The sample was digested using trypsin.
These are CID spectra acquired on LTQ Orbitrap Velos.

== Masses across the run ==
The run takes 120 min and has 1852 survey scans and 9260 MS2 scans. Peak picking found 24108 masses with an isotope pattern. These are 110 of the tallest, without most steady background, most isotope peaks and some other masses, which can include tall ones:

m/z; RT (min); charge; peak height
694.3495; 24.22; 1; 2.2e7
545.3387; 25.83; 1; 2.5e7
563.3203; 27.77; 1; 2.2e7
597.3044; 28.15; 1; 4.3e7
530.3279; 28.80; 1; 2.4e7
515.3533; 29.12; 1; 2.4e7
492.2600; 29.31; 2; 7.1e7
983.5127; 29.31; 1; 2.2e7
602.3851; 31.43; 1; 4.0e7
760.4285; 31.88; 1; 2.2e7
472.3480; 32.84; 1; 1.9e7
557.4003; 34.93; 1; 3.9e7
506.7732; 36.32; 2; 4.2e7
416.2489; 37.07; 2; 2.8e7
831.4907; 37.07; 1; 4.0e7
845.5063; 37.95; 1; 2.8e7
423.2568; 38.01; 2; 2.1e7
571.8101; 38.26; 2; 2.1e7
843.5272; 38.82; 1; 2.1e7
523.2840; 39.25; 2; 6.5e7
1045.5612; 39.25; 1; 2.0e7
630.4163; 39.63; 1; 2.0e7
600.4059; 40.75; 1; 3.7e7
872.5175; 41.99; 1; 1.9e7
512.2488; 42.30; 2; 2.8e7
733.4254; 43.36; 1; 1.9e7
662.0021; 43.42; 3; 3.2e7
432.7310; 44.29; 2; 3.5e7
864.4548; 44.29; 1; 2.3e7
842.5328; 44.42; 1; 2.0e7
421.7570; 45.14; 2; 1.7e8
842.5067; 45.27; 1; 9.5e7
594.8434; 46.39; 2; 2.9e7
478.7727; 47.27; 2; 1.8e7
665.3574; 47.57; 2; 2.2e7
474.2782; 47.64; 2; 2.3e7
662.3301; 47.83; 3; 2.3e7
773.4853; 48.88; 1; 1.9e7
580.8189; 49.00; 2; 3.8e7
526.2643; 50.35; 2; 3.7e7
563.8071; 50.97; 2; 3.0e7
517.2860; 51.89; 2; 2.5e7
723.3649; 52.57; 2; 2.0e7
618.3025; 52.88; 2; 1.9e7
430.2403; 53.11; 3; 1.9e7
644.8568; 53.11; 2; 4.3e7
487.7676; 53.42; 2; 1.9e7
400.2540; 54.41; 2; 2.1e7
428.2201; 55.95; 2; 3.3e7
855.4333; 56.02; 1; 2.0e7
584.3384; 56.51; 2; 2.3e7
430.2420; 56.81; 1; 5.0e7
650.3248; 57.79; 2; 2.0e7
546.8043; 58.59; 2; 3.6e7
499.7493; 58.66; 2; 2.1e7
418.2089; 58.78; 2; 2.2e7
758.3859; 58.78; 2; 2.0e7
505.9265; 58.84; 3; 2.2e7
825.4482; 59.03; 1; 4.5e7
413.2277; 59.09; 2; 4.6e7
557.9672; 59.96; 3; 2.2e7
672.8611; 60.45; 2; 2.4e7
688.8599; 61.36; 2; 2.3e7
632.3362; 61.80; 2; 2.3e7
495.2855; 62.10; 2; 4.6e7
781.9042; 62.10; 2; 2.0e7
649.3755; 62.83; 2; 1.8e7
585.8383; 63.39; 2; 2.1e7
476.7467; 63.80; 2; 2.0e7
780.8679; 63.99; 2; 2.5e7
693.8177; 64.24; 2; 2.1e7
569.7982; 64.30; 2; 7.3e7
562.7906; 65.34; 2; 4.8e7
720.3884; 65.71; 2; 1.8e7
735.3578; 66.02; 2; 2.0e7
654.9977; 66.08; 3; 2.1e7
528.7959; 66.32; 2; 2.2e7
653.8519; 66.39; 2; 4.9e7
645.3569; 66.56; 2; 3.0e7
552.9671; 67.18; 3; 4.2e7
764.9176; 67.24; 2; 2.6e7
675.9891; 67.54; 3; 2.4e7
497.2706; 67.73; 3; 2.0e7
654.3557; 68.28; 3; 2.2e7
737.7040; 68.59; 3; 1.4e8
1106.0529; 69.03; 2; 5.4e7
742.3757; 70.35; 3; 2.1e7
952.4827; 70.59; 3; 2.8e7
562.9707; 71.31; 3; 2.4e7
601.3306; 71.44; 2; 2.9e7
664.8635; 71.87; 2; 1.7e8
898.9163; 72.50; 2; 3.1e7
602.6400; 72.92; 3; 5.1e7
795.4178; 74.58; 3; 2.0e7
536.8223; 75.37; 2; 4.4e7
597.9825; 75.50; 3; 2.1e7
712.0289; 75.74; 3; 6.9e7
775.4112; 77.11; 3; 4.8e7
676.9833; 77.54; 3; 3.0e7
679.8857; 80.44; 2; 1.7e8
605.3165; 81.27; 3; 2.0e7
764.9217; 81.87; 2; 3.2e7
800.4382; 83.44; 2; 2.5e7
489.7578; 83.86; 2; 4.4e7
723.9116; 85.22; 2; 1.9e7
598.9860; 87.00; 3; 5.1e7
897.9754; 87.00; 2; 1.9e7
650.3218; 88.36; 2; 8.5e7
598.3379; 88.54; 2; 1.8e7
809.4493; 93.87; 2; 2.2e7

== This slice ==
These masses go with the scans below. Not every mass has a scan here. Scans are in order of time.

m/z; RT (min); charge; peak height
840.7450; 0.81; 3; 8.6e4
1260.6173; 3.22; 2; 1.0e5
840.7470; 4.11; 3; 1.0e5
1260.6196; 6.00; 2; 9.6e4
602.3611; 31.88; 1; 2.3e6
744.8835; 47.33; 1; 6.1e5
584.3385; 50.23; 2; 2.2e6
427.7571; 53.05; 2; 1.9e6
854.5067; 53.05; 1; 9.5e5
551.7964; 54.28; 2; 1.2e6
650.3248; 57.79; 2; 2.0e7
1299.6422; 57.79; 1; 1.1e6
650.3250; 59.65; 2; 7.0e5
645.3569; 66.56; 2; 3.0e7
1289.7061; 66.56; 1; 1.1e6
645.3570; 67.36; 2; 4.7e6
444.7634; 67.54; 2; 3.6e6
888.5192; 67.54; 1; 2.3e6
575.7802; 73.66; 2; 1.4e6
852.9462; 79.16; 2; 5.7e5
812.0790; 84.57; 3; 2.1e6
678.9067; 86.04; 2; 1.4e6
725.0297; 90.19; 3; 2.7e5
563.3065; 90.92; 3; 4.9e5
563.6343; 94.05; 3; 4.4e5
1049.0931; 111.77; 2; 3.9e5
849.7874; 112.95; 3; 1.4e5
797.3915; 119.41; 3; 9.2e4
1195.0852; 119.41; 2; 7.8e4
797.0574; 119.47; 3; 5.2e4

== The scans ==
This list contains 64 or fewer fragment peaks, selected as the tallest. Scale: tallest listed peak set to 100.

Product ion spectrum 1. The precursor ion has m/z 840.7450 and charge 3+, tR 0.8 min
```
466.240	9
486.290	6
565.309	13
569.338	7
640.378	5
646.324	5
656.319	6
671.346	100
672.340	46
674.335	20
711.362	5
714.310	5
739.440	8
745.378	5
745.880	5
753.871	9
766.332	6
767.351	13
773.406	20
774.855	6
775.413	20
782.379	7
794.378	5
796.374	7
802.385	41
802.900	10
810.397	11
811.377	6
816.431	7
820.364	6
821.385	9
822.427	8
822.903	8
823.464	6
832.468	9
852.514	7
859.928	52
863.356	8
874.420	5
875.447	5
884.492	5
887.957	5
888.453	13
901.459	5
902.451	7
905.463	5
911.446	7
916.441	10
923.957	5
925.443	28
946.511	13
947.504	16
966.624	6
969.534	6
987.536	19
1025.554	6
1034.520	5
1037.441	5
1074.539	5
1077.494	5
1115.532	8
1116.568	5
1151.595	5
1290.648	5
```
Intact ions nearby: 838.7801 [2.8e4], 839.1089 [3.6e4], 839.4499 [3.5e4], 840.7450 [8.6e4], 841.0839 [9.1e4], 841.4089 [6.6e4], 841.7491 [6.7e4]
Ion assignments:
671.346 y6
802.385 y7
901.459 y8
767.351 y14^2
874.420 y16^2
923.957 y17^2
674.335 b7
773.406 b8
987.536 b10
656.319 b7-18
969.534 b10-18
Best hit: TTDVTGVVTLSEGVEMVMPGDNIR
Estimated probability: 90%
Other contenders: nothing close

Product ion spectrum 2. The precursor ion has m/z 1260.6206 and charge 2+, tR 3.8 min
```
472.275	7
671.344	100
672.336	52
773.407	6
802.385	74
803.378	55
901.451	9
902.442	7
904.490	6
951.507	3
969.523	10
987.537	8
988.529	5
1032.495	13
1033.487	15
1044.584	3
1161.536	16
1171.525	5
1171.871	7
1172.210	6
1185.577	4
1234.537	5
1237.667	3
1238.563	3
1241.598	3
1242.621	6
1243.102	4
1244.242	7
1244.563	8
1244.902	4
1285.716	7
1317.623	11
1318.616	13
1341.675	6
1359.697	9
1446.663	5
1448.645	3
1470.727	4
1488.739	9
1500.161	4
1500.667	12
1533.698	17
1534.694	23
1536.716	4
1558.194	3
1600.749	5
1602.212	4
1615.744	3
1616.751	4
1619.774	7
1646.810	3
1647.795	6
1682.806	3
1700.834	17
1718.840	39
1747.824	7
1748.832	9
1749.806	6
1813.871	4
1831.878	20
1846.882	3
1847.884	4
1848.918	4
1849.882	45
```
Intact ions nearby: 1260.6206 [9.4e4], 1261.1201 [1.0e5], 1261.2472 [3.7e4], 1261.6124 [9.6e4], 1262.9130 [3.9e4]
Same neutral mass as scan 1, at another charge, but 3 min later. The peaks in common include that scan's b8, b10, y6, y7 and y8.
Ion assignments:
671.344 y6
802.385 y7
901.451 y8
1032.495 y9
1161.536 y10
1317.623 y12
1446.663 y13
1533.698 y14
1747.824 y16
1846.882 y17
773.407 b8
987.537 b10
1359.697 b14
1488.739 b15
1619.774 b16
1718.840 b17
1849.882 b18
969.523 b10-18
1242.621 b13-18
1341.675 b14-18
1470.727 b15-18
1700.834 b17-18
1831.878 b18-18
1318.616 y12 iso1
1534.694 y14 iso1
1748.832 y16 iso1
1847.884 y17 iso1
Best hit: TTDVTGVVTLSEGVEMVMPGDNIR
Estimated probability: 90%
Other contenders: nothing close

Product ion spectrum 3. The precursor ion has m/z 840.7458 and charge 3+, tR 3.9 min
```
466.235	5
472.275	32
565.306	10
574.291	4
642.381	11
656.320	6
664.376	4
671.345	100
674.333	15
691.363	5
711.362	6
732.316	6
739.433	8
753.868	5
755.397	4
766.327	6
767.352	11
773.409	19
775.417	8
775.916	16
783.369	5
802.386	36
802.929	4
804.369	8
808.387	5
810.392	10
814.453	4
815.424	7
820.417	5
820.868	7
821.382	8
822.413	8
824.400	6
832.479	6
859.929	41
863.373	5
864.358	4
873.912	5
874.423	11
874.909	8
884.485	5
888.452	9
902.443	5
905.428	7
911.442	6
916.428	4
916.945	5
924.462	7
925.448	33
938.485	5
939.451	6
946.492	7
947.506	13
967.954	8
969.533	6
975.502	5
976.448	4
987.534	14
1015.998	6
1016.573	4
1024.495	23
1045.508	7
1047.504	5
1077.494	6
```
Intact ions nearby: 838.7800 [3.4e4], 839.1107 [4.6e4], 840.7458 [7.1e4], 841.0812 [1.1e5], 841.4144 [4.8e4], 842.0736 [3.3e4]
The same precursor as scan 1, but 3 min later. The peaks in common include scan 1's b7, b8, b10, y6, y7, y14^2 and y16^2.
Ion assignments:
574.291 y5
671.345 y6
802.386 y7
767.352 y14^2
874.423 y16^2
674.333 b7
773.409 b8
987.534 b10
656.320 b7-18
755.397 b8-18
Best hit: TTDVTGVVTLSEGVEMVMPGDNIR
Estimated probability: 90%
Other contenders: nothing close

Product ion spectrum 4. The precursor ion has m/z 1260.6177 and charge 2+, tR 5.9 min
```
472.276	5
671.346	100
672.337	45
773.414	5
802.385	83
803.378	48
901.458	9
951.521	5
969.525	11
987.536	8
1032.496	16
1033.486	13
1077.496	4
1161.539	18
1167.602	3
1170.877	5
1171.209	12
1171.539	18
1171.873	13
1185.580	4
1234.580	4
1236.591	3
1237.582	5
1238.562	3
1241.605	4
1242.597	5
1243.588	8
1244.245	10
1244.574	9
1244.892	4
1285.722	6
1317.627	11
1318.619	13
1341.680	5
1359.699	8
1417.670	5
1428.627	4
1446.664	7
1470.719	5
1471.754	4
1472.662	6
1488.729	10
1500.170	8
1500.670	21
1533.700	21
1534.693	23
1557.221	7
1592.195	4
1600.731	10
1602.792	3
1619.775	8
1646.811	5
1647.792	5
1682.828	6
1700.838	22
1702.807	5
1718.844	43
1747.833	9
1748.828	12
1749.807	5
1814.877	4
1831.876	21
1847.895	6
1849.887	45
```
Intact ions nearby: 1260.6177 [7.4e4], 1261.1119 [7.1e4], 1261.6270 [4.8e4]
The same neutral mass as scan 3, in a different charge state, but 2 min later. Shared peaks include that scan's b10, y6 and y7.
Ion assignments:
671.346 y6
802.385 y7
901.458 y8
1032.496 y9
1161.539 y10
1317.627 y12
1446.664 y13
1533.700 y14
1747.833 y16
987.536 b10
1359.699 b14
1488.729 b15
1619.775 b16
1718.844 b17
1849.887 b18
1243.588 y11-17
969.525 b10-18
1341.680 b14-18
1470.719 b15-18
1700.838 b17-18
1831.876 b18-18
1534.693 y14 iso1
1748.828 y16 iso1
Best hit: TTDVTGVVTLSEGVEMVMPGDNIR
Estimated probability: 90%
Other contenders: nothing close

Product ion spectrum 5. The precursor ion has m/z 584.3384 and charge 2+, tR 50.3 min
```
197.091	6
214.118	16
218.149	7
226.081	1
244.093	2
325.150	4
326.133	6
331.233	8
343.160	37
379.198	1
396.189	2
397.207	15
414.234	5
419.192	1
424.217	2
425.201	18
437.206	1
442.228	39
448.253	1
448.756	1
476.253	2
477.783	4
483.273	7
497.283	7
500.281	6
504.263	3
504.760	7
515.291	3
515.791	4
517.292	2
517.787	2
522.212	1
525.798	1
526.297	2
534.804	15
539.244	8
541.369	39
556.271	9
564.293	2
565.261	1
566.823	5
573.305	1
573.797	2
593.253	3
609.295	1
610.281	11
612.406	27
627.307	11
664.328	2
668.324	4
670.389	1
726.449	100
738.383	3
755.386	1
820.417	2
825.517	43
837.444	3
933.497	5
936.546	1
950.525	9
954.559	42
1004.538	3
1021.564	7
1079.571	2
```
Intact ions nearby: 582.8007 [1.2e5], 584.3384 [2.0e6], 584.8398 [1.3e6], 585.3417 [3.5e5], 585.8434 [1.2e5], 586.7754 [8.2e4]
Ion assignments:
218.149 y2
331.233 y3
541.369 y5
612.406 y6
726.449 y7
825.517 y8
954.559 y9
477.783 y9^2
534.804 y10^2
214.118 b2
343.160 b3
442.228 b4
556.271 b5
627.307 b6
837.444 b8
950.525 b9
1021.564 b10
936.546 y9-18
525.798 y10-18^2
197.091 b2-17
325.150 b3-18
326.133 b3-17
424.217 b4-18
425.201 b4-17
539.244 b5-17
609.295 b6-18
610.281 b6-17
820.417 b8-17
933.497 b9-17
1004.538 b10-17
414.234 a4
226.081 internal-NE-18
244.093 internal-NE
Best hit: VNEVNAPLLAK
Estimated probability: 70%
Other contenders: VNEVNAPILAK (confidence 30%)
The sequence fits with Ile and with Leu.

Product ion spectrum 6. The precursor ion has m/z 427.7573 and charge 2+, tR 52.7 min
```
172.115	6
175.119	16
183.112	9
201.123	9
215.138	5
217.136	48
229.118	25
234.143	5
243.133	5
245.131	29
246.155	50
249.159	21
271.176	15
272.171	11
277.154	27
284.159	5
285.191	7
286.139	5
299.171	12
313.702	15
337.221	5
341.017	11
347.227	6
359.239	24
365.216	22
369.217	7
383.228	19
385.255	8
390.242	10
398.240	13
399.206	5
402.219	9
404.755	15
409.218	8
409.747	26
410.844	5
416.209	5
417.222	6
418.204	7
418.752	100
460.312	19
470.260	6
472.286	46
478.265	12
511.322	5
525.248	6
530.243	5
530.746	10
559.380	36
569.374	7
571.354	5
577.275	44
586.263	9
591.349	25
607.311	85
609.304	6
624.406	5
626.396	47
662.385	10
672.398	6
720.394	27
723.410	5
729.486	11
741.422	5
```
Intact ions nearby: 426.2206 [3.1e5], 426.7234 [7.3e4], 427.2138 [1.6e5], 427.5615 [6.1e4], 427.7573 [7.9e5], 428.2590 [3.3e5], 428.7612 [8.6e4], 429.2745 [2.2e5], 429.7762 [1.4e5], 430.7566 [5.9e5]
Ion assignments:
175.119 y1
246.155 y2
359.239 y3
569.374 y5
285.191 y5^2
626.396 y6
313.702 y6^2
741.422 y7
229.118 b2
286.139 b3
723.410 y7-18
478.265 b5-18
591.349 b6-18
662.385 b7-18
201.123 a2
418.752 parent-18^2
Best hit: LDGPLLAR
Estimated probability: 98%
Other contenders: nothing close

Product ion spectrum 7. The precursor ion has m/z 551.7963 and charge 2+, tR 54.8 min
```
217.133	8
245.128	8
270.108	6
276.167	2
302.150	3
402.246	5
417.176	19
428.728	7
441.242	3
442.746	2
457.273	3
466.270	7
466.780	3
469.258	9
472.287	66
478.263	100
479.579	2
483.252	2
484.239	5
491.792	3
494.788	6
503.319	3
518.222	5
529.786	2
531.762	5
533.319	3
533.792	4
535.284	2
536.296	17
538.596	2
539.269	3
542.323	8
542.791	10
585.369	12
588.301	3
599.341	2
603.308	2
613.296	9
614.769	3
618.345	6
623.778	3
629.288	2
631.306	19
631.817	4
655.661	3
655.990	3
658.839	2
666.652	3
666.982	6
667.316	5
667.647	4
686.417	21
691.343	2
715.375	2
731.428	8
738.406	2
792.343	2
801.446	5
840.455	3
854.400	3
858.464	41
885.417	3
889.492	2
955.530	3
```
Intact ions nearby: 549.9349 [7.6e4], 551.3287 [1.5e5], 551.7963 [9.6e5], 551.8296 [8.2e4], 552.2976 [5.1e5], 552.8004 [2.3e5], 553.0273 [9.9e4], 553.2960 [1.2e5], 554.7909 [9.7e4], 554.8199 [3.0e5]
Ion assignments:
276.167 y2
472.287 y4
585.369 y5
686.417 y6
801.446 y7
858.464 y8
478.263 y9^2
245.128 b2
302.150 b3
417.176 b4
518.222 b5
631.306 b6
840.455 y8-18
469.258 y9-18^2
613.296 b6-18
217.133 a2
603.308 a6
542.791 parent-18^2
270.108 internal-PGD
484.239 internal-PGDTI
Best hit: FPGDTIPVTR
Estimated probability: 99%
Other contenders: nothing close

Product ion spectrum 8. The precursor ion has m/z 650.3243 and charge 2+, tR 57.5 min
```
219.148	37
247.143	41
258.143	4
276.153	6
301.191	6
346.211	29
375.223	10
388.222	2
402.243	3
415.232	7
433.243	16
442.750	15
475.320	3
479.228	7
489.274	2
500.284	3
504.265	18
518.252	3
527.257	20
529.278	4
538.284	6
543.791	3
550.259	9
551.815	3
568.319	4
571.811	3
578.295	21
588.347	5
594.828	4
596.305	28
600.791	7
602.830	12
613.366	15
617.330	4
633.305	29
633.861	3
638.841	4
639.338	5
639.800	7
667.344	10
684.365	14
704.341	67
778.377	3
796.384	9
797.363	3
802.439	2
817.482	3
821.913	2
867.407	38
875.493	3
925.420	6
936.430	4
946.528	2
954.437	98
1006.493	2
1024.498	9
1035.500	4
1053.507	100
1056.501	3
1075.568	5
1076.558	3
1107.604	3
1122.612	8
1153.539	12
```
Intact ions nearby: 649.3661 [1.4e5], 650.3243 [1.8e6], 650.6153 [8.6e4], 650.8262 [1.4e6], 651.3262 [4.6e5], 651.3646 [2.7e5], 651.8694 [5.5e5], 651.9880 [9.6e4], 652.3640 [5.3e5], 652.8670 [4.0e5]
Ion assignments:
276.153 y2
375.223 y3
504.265 y4
633.305 y5
704.341 y6
867.407 y7
954.437 y8
1053.507 y9
527.257 y9^2
600.791 y10^2
247.143 b2
346.211 b3
433.243 b4
596.305 b5
667.344 b6
796.384 b7
925.420 b8
1024.498 b9
1153.539 b10
258.143 y2-18
936.430 y8-18
1035.500 y9-18
518.252 y9-18^2
415.232 b4-18
578.295 b5-18
778.377 b7-18
1006.493 b9-18
219.148 a2
Best hit: VFVSYAEEVEK
Estimated probability: 99%
Other contenders: nothing close

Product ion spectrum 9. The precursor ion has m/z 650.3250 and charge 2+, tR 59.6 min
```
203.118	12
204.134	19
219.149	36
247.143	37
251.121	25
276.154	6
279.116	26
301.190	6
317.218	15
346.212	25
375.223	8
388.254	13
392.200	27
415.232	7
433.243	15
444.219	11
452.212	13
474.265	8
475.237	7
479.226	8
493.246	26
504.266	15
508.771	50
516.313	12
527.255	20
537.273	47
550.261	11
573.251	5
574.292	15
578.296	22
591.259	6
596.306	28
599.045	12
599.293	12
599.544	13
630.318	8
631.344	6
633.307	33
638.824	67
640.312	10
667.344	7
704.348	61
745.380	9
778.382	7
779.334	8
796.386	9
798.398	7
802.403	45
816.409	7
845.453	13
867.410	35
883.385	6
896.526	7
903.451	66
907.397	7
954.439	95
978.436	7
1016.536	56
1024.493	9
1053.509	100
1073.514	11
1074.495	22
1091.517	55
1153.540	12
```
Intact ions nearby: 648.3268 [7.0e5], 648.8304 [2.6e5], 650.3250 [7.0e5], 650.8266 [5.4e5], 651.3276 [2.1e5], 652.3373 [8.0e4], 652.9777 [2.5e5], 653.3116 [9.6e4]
The same precursor as scan 8, but 2 min later. Recurring here: that scan's y3, y4, y5, y6, y7, y8, y9 and y9^2.
Ion assignments:
276.154 y2
375.223 y3
504.266 y4
633.307 y5
704.348 y6
867.410 y7
954.439 y8
1053.509 y9
527.255 y9^2
247.143 b2
346.212 b3
433.243 b4
596.306 b5
667.344 b6
796.386 b7
1024.493 b9
1153.540 b10
415.232 b4-18
578.296 b5-18
778.382 b7-18
219.149 a2
Best hit: VFVSYAEEVEK
Estimated probability: 99%
Other contenders: nothing close

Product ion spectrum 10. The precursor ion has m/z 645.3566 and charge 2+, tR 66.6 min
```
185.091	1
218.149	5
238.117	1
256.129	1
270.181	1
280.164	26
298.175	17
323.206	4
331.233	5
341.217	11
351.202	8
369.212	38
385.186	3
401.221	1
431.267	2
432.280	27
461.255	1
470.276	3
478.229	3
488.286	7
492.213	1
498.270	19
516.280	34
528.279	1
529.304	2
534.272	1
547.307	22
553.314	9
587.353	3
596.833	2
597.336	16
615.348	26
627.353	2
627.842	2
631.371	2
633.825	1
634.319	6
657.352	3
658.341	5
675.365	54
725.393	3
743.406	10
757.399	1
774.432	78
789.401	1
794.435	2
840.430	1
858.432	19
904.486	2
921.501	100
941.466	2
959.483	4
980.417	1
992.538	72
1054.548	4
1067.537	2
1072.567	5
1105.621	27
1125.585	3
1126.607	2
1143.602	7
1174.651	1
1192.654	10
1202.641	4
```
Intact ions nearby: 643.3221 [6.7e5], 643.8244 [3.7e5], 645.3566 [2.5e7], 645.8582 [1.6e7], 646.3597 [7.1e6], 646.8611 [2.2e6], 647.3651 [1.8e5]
Ion assignments:
218.149 y2
331.233 y3
432.280 y4
547.307 y5
675.365 y6
774.432 y7
921.501 y8
461.255 y8^2
992.538 y9
1105.621 y10
553.314 y10^2
1192.654 y11
596.833 y11^2
185.091 b2
298.175 b3
369.212 b4
516.280 b5
615.348 b6
743.406 b7
858.432 b8
959.483 b9
1072.567 b10
1143.602 b11
657.352 y6-18
658.341 y6-17
757.399 y7-17
1174.651 y11-18
280.164 b3-18
351.202 b4-18
498.270 b5-18
597.336 b6-18
725.393 b7-18
840.430 b8-18
941.466 b9-18
1054.548 b10-18
1125.585 b11-18
270.181 a3
341.217 a4
488.286 a5
587.353 a6
431.267 internal-IAFV
Best hit: PSIAFVQDTIAK
Estimated probability: 99%
Other contenders: nothing close

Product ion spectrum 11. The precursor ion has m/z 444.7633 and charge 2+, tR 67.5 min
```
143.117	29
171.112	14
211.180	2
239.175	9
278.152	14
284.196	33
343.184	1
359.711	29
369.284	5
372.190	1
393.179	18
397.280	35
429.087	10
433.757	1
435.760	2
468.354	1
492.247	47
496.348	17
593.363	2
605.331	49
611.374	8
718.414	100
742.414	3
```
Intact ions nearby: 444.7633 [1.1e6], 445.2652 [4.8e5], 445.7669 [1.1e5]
Ion assignments:
278.152 y2
393.179 y3
492.247 y4
605.331 y5
718.414 y6
359.711 y6^2
171.112 b2
284.196 b3
397.280 b4
496.348 b5
611.374 b6
742.414 b7
593.363 b6-18
143.117 a2
369.284 a4
468.354 a5
435.760 parent-18^2
Best hit: GILLVDMK
Estimated probability: 98%
Other contenders: nothing close

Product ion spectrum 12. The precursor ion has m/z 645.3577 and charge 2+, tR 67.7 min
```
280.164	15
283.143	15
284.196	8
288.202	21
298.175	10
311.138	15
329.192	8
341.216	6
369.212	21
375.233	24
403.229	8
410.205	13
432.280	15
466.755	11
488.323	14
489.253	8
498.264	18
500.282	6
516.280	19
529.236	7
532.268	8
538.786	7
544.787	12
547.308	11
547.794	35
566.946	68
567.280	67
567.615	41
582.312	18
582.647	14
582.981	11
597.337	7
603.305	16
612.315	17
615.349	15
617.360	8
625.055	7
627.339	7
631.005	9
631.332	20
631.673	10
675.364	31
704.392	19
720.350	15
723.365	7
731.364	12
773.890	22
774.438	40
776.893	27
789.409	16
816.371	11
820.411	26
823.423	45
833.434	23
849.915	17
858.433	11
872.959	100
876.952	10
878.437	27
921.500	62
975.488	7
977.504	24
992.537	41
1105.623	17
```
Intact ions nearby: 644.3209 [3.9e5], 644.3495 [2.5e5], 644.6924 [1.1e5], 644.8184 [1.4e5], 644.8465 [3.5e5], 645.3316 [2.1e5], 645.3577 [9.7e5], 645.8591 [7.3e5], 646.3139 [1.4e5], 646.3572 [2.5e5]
Same precursor as scan 10. Recurring here: that scan's b8, y4, y5, y6, y7, y8, y9 and y10.
Ion assignments:
432.280 y4
547.308 y5
675.364 y6
774.438 y7
921.500 y8
992.537 y9
1105.623 y10
298.175 b3
369.212 b4
516.280 b5
615.349 b6
858.433 b8
280.164 b3-18
498.264 b5-18
597.337 b6-18
341.216 a4
Best hit: PSIAFVQDTIAK
Estimated probability: 99%
Other contenders: nothing close

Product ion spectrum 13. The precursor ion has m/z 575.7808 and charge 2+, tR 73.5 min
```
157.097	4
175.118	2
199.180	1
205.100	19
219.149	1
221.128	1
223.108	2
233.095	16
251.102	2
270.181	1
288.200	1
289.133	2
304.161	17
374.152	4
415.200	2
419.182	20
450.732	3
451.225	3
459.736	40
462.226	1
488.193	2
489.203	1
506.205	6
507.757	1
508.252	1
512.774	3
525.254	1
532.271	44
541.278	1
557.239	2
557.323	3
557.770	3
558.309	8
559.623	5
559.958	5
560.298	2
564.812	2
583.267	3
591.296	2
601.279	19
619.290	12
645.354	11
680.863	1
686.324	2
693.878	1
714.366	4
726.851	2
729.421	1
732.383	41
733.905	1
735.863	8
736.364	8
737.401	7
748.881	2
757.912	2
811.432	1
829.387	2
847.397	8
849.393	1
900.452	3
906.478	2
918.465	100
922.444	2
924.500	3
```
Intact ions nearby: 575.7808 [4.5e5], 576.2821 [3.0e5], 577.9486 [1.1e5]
Ion assignments:
175.118 y1
304.161 y2
532.271 y4
645.354 y5
918.465 y7
459.736 y7^2
525.254 y8^2
233.095 b2
506.205 b4
619.290 b5
847.397 b7
900.452 y7-18
450.732 y7-18^2
451.225 y7-17^2
488.193 b4-18
601.279 b5-18
714.366 b6-18
829.387 b7-18
205.100 a2
591.296 a5
Best hit: TMWSIIDER
Estimated probability: 99%
Other contenders: nothing close

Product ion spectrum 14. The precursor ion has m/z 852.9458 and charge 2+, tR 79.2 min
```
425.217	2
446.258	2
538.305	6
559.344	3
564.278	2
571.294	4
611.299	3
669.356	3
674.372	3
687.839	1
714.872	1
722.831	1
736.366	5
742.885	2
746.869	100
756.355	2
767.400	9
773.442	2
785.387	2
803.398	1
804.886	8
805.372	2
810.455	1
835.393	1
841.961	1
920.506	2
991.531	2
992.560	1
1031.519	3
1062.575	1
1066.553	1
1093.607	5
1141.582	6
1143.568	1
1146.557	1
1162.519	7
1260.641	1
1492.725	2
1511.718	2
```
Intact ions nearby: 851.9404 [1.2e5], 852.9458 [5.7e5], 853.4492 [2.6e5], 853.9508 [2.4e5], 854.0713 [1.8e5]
Ion assignments:
446.258 y4
559.344 y5
674.372 y6
773.442 y7
920.506 y8
991.531 y9
1062.575 y10
1492.725 y14
746.869 y14^2
803.398 y15^2
785.387 b8
1031.519 b10
1146.557 b11
714.872 y14-64^2
Best hit: VLPGM[Oxidation]Q[Deamidated]AAFVDIGLEK
Estimated probability: 85%
Other contenders: VLP[Oxidation]GMQ[Deamidated]AAFVDIGLEK (confidence 10%)
The site of the modification is ambiguous.

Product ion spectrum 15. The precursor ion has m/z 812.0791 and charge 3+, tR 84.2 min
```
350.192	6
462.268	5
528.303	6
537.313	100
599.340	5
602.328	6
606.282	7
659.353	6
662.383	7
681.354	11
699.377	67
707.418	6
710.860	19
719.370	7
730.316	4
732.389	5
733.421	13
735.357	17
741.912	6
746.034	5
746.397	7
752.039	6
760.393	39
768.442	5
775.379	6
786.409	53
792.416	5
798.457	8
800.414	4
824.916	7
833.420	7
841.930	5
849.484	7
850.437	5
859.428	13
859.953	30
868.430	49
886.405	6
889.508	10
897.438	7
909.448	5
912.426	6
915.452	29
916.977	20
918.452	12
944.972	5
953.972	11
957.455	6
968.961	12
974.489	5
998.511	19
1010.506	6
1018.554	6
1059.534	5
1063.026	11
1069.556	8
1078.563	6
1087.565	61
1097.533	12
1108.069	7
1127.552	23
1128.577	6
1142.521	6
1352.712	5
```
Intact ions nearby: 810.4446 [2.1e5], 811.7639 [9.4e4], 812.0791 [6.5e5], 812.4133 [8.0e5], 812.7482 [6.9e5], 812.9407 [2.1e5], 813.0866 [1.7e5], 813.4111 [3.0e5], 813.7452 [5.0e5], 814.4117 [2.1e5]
Ion assignments:
602.328 y6
699.377 y7
350.192 y7^2
786.409 y8
915.452 y9
918.452 y17^2
953.972 y18^2
1010.506 y19^2
528.303 b5
599.340 b6
659.353 b12^2
710.860 b13^2
760.393 b14^2
824.916 b15^2
868.430 b16^2
1059.534 b20^2
897.438 y9-18
909.448 y17-18^2
944.972 y18-18^2
859.428 b16-18^2
719.370 internal-PEHLEL
Best hit: VSDLLAPEHLELCVESPGDLAAR
Estimated probability: 90%
Other contenders: nothing close

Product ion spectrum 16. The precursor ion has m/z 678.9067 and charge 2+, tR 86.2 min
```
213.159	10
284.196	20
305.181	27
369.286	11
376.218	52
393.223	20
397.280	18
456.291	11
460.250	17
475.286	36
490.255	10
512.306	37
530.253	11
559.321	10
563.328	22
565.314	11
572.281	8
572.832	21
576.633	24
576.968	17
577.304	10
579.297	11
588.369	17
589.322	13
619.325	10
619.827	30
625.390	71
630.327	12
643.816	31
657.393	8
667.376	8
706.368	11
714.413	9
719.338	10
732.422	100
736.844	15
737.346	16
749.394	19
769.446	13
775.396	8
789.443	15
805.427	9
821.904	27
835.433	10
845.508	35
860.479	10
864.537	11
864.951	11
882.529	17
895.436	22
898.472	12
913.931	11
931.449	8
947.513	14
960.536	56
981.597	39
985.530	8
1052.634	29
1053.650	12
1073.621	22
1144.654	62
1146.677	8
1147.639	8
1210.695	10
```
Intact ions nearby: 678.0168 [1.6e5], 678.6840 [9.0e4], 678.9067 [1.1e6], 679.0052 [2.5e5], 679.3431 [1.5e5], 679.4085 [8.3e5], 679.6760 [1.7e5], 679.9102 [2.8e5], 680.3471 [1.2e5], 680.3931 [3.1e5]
Ion assignments:
305.181 y3
376.218 y4
475.286 y5
588.369 y6
732.422 y8
845.508 y9
960.536 y10
1073.621 y11
1144.654 y12
572.832 y12^2
213.159 b2
284.196 b3
397.280 b4
512.306 b5
625.390 b6
769.446 b8
882.529 b9
981.597 b10
1052.634 b11
1210.695 b13
657.393 y7-18
714.413 y8-18
369.286 a4
Best hit: VIALDLGSLVAGTK
Estimated probability: 99%
Other contenders: nothing close

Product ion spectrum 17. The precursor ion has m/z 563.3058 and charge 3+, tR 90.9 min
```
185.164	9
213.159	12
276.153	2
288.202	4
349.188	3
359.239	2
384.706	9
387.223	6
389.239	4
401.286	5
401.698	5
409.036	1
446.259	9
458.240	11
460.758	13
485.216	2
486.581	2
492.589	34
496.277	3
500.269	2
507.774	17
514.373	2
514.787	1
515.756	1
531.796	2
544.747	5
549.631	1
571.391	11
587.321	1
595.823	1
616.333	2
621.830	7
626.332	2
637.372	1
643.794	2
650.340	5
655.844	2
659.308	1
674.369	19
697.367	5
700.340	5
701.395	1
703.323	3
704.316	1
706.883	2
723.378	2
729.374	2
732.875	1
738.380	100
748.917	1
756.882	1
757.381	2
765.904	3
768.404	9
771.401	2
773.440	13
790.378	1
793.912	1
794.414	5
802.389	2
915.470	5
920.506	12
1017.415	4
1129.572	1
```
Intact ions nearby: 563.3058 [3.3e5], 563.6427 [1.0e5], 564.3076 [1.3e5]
Compared with scan 14, this peptide measures about 16.98 Da lighter. The peaks in common include that scan's y4, y6, y7 and y8. Moved by the same mass, divided by the ion's charge: that scan's b8 to 768.404, b11 to 1129.572, y14^2 to 738.380.
Ion assignments:
276.153 y2
389.239 y3
446.259 y4
674.369 y6
773.440 y7
387.223 y7^2
920.506 y8
460.758 y8^2
496.277 y9^2
531.796 y10^2
595.823 y11^2
738.380 y14^2
492.589 y14^3
213.159 b2
626.332 b6
697.367 b7
768.404 b8
915.470 b9
1129.572 b11
729.374 y14-18^2
185.164 a2
485.216 internal-PGMQA
Best hit: VLPGMQAAFVDIGLEK
Estimated probability: 99%
Other contenders: nothing close

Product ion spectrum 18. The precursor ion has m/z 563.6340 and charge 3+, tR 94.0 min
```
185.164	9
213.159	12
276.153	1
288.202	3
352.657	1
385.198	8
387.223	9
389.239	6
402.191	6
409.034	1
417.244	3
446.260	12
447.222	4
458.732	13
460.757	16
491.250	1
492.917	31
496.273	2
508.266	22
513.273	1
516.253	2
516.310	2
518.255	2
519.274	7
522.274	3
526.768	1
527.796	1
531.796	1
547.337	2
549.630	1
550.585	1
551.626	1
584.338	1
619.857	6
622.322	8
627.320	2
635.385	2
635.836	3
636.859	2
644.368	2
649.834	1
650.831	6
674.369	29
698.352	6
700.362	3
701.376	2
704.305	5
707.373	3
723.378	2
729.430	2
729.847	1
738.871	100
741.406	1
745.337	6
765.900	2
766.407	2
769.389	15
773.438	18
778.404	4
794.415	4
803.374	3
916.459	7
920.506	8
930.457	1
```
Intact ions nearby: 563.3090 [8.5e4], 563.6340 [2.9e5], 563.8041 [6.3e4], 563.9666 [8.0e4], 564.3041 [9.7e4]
Against scan 17, this peptide measures about 0.98 Da heavier. The peaks in common include scan 17's y4, y6, y7, y7^2, y8, y8^2, y9^2 and y10^2. Moved by the same mass, divided by the ion's charge: that scan's b6 to 627.320, b7 to 698.352, b8 to 769.389, b9 to 916.459, y14^2 to 738.871.
Ion assignments:
276.153 y2
389.239 y3
446.260 y4
674.369 y6
773.438 y7
387.223 y7^2
920.506 y8
460.757 y8^2
496.273 y9^2
531.796 y10^2
738.871 y14^2
492.917 y14^3
213.159 b2
627.320 b6
698.352 b7
769.389 b8
916.459 b9
185.164 a2
Best hit: VLPGMQ[Deamidated]AAFVDIGLEK
Estimated probability: 95%
Other contenders: nothing close

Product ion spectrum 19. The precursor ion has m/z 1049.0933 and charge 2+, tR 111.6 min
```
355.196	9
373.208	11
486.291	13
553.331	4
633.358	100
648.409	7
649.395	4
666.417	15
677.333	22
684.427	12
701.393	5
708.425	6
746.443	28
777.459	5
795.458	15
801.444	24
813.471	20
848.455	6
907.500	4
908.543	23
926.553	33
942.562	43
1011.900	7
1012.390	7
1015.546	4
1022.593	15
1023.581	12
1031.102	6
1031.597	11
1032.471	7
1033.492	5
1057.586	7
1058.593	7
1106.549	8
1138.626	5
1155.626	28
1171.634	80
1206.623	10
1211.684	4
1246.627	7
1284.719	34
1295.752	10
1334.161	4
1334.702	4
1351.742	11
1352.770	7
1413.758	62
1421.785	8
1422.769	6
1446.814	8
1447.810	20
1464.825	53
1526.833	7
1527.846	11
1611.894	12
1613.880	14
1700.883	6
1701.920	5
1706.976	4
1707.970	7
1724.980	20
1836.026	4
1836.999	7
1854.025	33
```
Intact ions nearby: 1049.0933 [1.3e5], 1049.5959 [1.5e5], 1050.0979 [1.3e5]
Ion assignments:
373.208 y3
486.291 y4
633.358 y5
746.443 y6
942.562 y8
1057.586 y9
1171.634 y10
1284.719 y11
1413.758 y12
1526.833 y13
1613.880 y14
907.500 y16^2
684.427 b7
813.471 b8
926.553 b9
1155.626 b11
1351.742 b13
1464.825 b14
1611.894 b15
1724.980 b16
1854.025 b17
355.196 y3-18
553.331 b6-18
666.417 b7-18
795.458 b8-18
908.543 b9-18
1022.593 b10-18
1446.814 b14-18
1447.810 b14-17
1706.976 b16-18
1836.026 b17-18
1836.999 b17-17
1058.593 y9 iso1
1527.846 y13 iso1
1707.970 b16-18 iso1
Best hit: GLLLSSIELNDPVIFLEPK
Estimated probability: 99%
Other contenders: nothing close

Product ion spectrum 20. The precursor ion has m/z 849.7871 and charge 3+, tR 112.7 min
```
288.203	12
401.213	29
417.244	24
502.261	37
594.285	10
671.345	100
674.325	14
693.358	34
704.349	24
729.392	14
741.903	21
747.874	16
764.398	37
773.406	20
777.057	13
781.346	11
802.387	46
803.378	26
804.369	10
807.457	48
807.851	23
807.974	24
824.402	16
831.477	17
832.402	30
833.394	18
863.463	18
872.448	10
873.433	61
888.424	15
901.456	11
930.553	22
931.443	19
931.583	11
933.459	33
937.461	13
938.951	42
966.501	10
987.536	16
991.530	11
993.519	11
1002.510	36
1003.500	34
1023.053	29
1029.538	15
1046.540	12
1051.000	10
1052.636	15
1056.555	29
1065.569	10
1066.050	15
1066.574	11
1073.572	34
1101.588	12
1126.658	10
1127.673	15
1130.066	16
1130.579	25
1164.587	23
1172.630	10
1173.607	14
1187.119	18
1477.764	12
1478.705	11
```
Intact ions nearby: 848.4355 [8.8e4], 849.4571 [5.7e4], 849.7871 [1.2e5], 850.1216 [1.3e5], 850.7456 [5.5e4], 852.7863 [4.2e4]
Ion assignments:
288.203 y2
417.244 y3
933.459 y9
1046.540 y10
1073.572 b10
1172.630 b11
Best hit: M[Oxidation]ITLAQIASQVGGTLIGSDGSLEIR with an M+1 precursor
Estimated probability: 40%
Other contenders: nothing close

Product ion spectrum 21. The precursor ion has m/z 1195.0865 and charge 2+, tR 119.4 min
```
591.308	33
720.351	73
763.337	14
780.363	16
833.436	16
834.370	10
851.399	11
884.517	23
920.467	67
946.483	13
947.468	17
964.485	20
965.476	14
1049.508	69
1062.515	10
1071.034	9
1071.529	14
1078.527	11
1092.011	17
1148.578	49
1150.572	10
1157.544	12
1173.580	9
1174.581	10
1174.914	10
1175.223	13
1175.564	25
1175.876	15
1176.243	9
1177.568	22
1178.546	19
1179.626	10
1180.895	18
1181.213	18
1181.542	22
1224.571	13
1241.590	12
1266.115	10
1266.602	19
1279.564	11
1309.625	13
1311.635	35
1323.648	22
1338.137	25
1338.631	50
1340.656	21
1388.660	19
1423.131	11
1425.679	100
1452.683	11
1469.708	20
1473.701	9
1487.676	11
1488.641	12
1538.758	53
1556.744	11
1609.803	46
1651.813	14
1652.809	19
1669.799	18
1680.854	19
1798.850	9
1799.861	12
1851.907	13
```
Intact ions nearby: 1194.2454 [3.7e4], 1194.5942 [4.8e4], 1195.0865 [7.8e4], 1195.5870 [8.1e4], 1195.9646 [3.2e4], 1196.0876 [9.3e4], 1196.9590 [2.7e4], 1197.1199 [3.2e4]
Ion assignments:
591.308 y5
720.351 y6
833.436 y7
920.467 y8
1049.508 y9
1148.578 y10
1311.635 y11
1425.679 y12
1538.758 y13
1609.803 y14
1680.854 y15
1851.907 y17
1071.034 y20^2
780.363 b8
851.399 b9
964.485 b10
1078.527 b11
1241.590 b12
1340.656 b13
1469.708 b14
1556.744 b15
1669.799 b16
1798.850 b17
1062.515 y20-17^2
763.337 b8-17
834.370 b9-17
946.483 b10-18
947.468 b10-17
1224.571 b12-17
1323.648 b13-17
1452.683 b14-17
1651.813 b16-18
1652.809 b16-17
1071.529 y20^2 iso1
1799.861 b17 iso1
Best hit: FTFAAGNAALNYVESIESDLTR
Estimated probability: 99%
Other contenders: nothing close

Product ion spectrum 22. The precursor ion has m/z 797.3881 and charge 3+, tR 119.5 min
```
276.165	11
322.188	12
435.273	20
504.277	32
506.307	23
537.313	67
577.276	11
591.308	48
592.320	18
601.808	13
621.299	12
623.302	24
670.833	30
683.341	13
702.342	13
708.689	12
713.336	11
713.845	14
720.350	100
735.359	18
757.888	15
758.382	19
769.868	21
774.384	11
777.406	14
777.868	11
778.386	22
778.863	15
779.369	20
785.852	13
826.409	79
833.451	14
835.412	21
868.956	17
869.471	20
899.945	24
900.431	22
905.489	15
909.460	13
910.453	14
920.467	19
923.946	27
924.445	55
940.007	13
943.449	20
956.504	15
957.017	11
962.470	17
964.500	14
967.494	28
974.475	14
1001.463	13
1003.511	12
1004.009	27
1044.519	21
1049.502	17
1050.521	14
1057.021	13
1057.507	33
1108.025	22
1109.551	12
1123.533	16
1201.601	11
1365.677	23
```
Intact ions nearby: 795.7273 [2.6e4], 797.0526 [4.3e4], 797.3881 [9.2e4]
Ion assignments:
276.165 y2
504.277 y4
591.308 y5
720.350 y6
833.451 y7
920.467 y8
1049.502 y9
713.336 y12^2
964.500 b10
702.342 y6-18
577.276 b6-18
Best hit: FTFAAGNAALNYVESIESDLTR with an M+1 precursor
Estimated probability: 80%
Other contenders: FTFAAGNAALN[Deamidated]YVESIESDLTR (confidence 5%)
Either deamidation, or the instrument picked a heavier isotope.

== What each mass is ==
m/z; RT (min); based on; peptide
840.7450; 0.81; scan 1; TTDVTGVVTLSEGVEMVMPGDNIR
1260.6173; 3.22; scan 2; TTDVTGVVTLSEGVEMVMPGDNIR
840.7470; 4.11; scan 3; TTDVTGVVTLSEGVEMVMPGDNIR
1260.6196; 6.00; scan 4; TTDVTGVVTLSEGVEMVMPGDNIR
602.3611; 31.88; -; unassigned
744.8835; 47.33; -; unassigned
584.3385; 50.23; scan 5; VNEVNAPLLAK (I or L uncertain)
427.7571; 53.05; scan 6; LDGPLLAR
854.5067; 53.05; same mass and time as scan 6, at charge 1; LDGPLLAR
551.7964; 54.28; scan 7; FPGDTIPVTR
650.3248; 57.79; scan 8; VFVSYAEEVEK
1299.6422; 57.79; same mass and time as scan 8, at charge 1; VFVSYAEEVEK
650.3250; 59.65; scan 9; VFVSYAEEVEK
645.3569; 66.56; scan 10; PSIAFVQDTIAK
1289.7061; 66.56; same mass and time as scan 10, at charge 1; PSIAFVQDTIAK
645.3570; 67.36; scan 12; PSIAFVQDTIAK
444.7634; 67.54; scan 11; GILLVDMK
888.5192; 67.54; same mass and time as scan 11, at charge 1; GILLVDMK
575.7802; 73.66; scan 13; TMWSIIDER
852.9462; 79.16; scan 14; VLPGM[Oxidation]Q[Deamidated]AAFVDIGLEK (site uncertain)
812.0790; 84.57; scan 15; VSDLLAPEHLELCVESPGDLAAR
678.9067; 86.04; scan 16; VIALDLGSLVAGTK
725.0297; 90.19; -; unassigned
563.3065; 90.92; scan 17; VLPGMQAAFVDIGLEK
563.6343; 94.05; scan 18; VLPGMQ[Deamidated]AAFVDIGLEK
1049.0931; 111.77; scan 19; GLLLSSIELNDPVIFLEPK
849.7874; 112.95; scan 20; M[Oxidation]ITLAQIASQVGGTLIGSDGSLEIR with an M+1 precursor (only a guess)
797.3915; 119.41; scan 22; FTFAAGNAALNYVESIESDLTR with an M+1 precursor (uncertain)
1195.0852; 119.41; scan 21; FTFAAGNAALNYVESIESDLTR
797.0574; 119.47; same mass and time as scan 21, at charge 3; FTFAAGNAALNYVESIESDLTR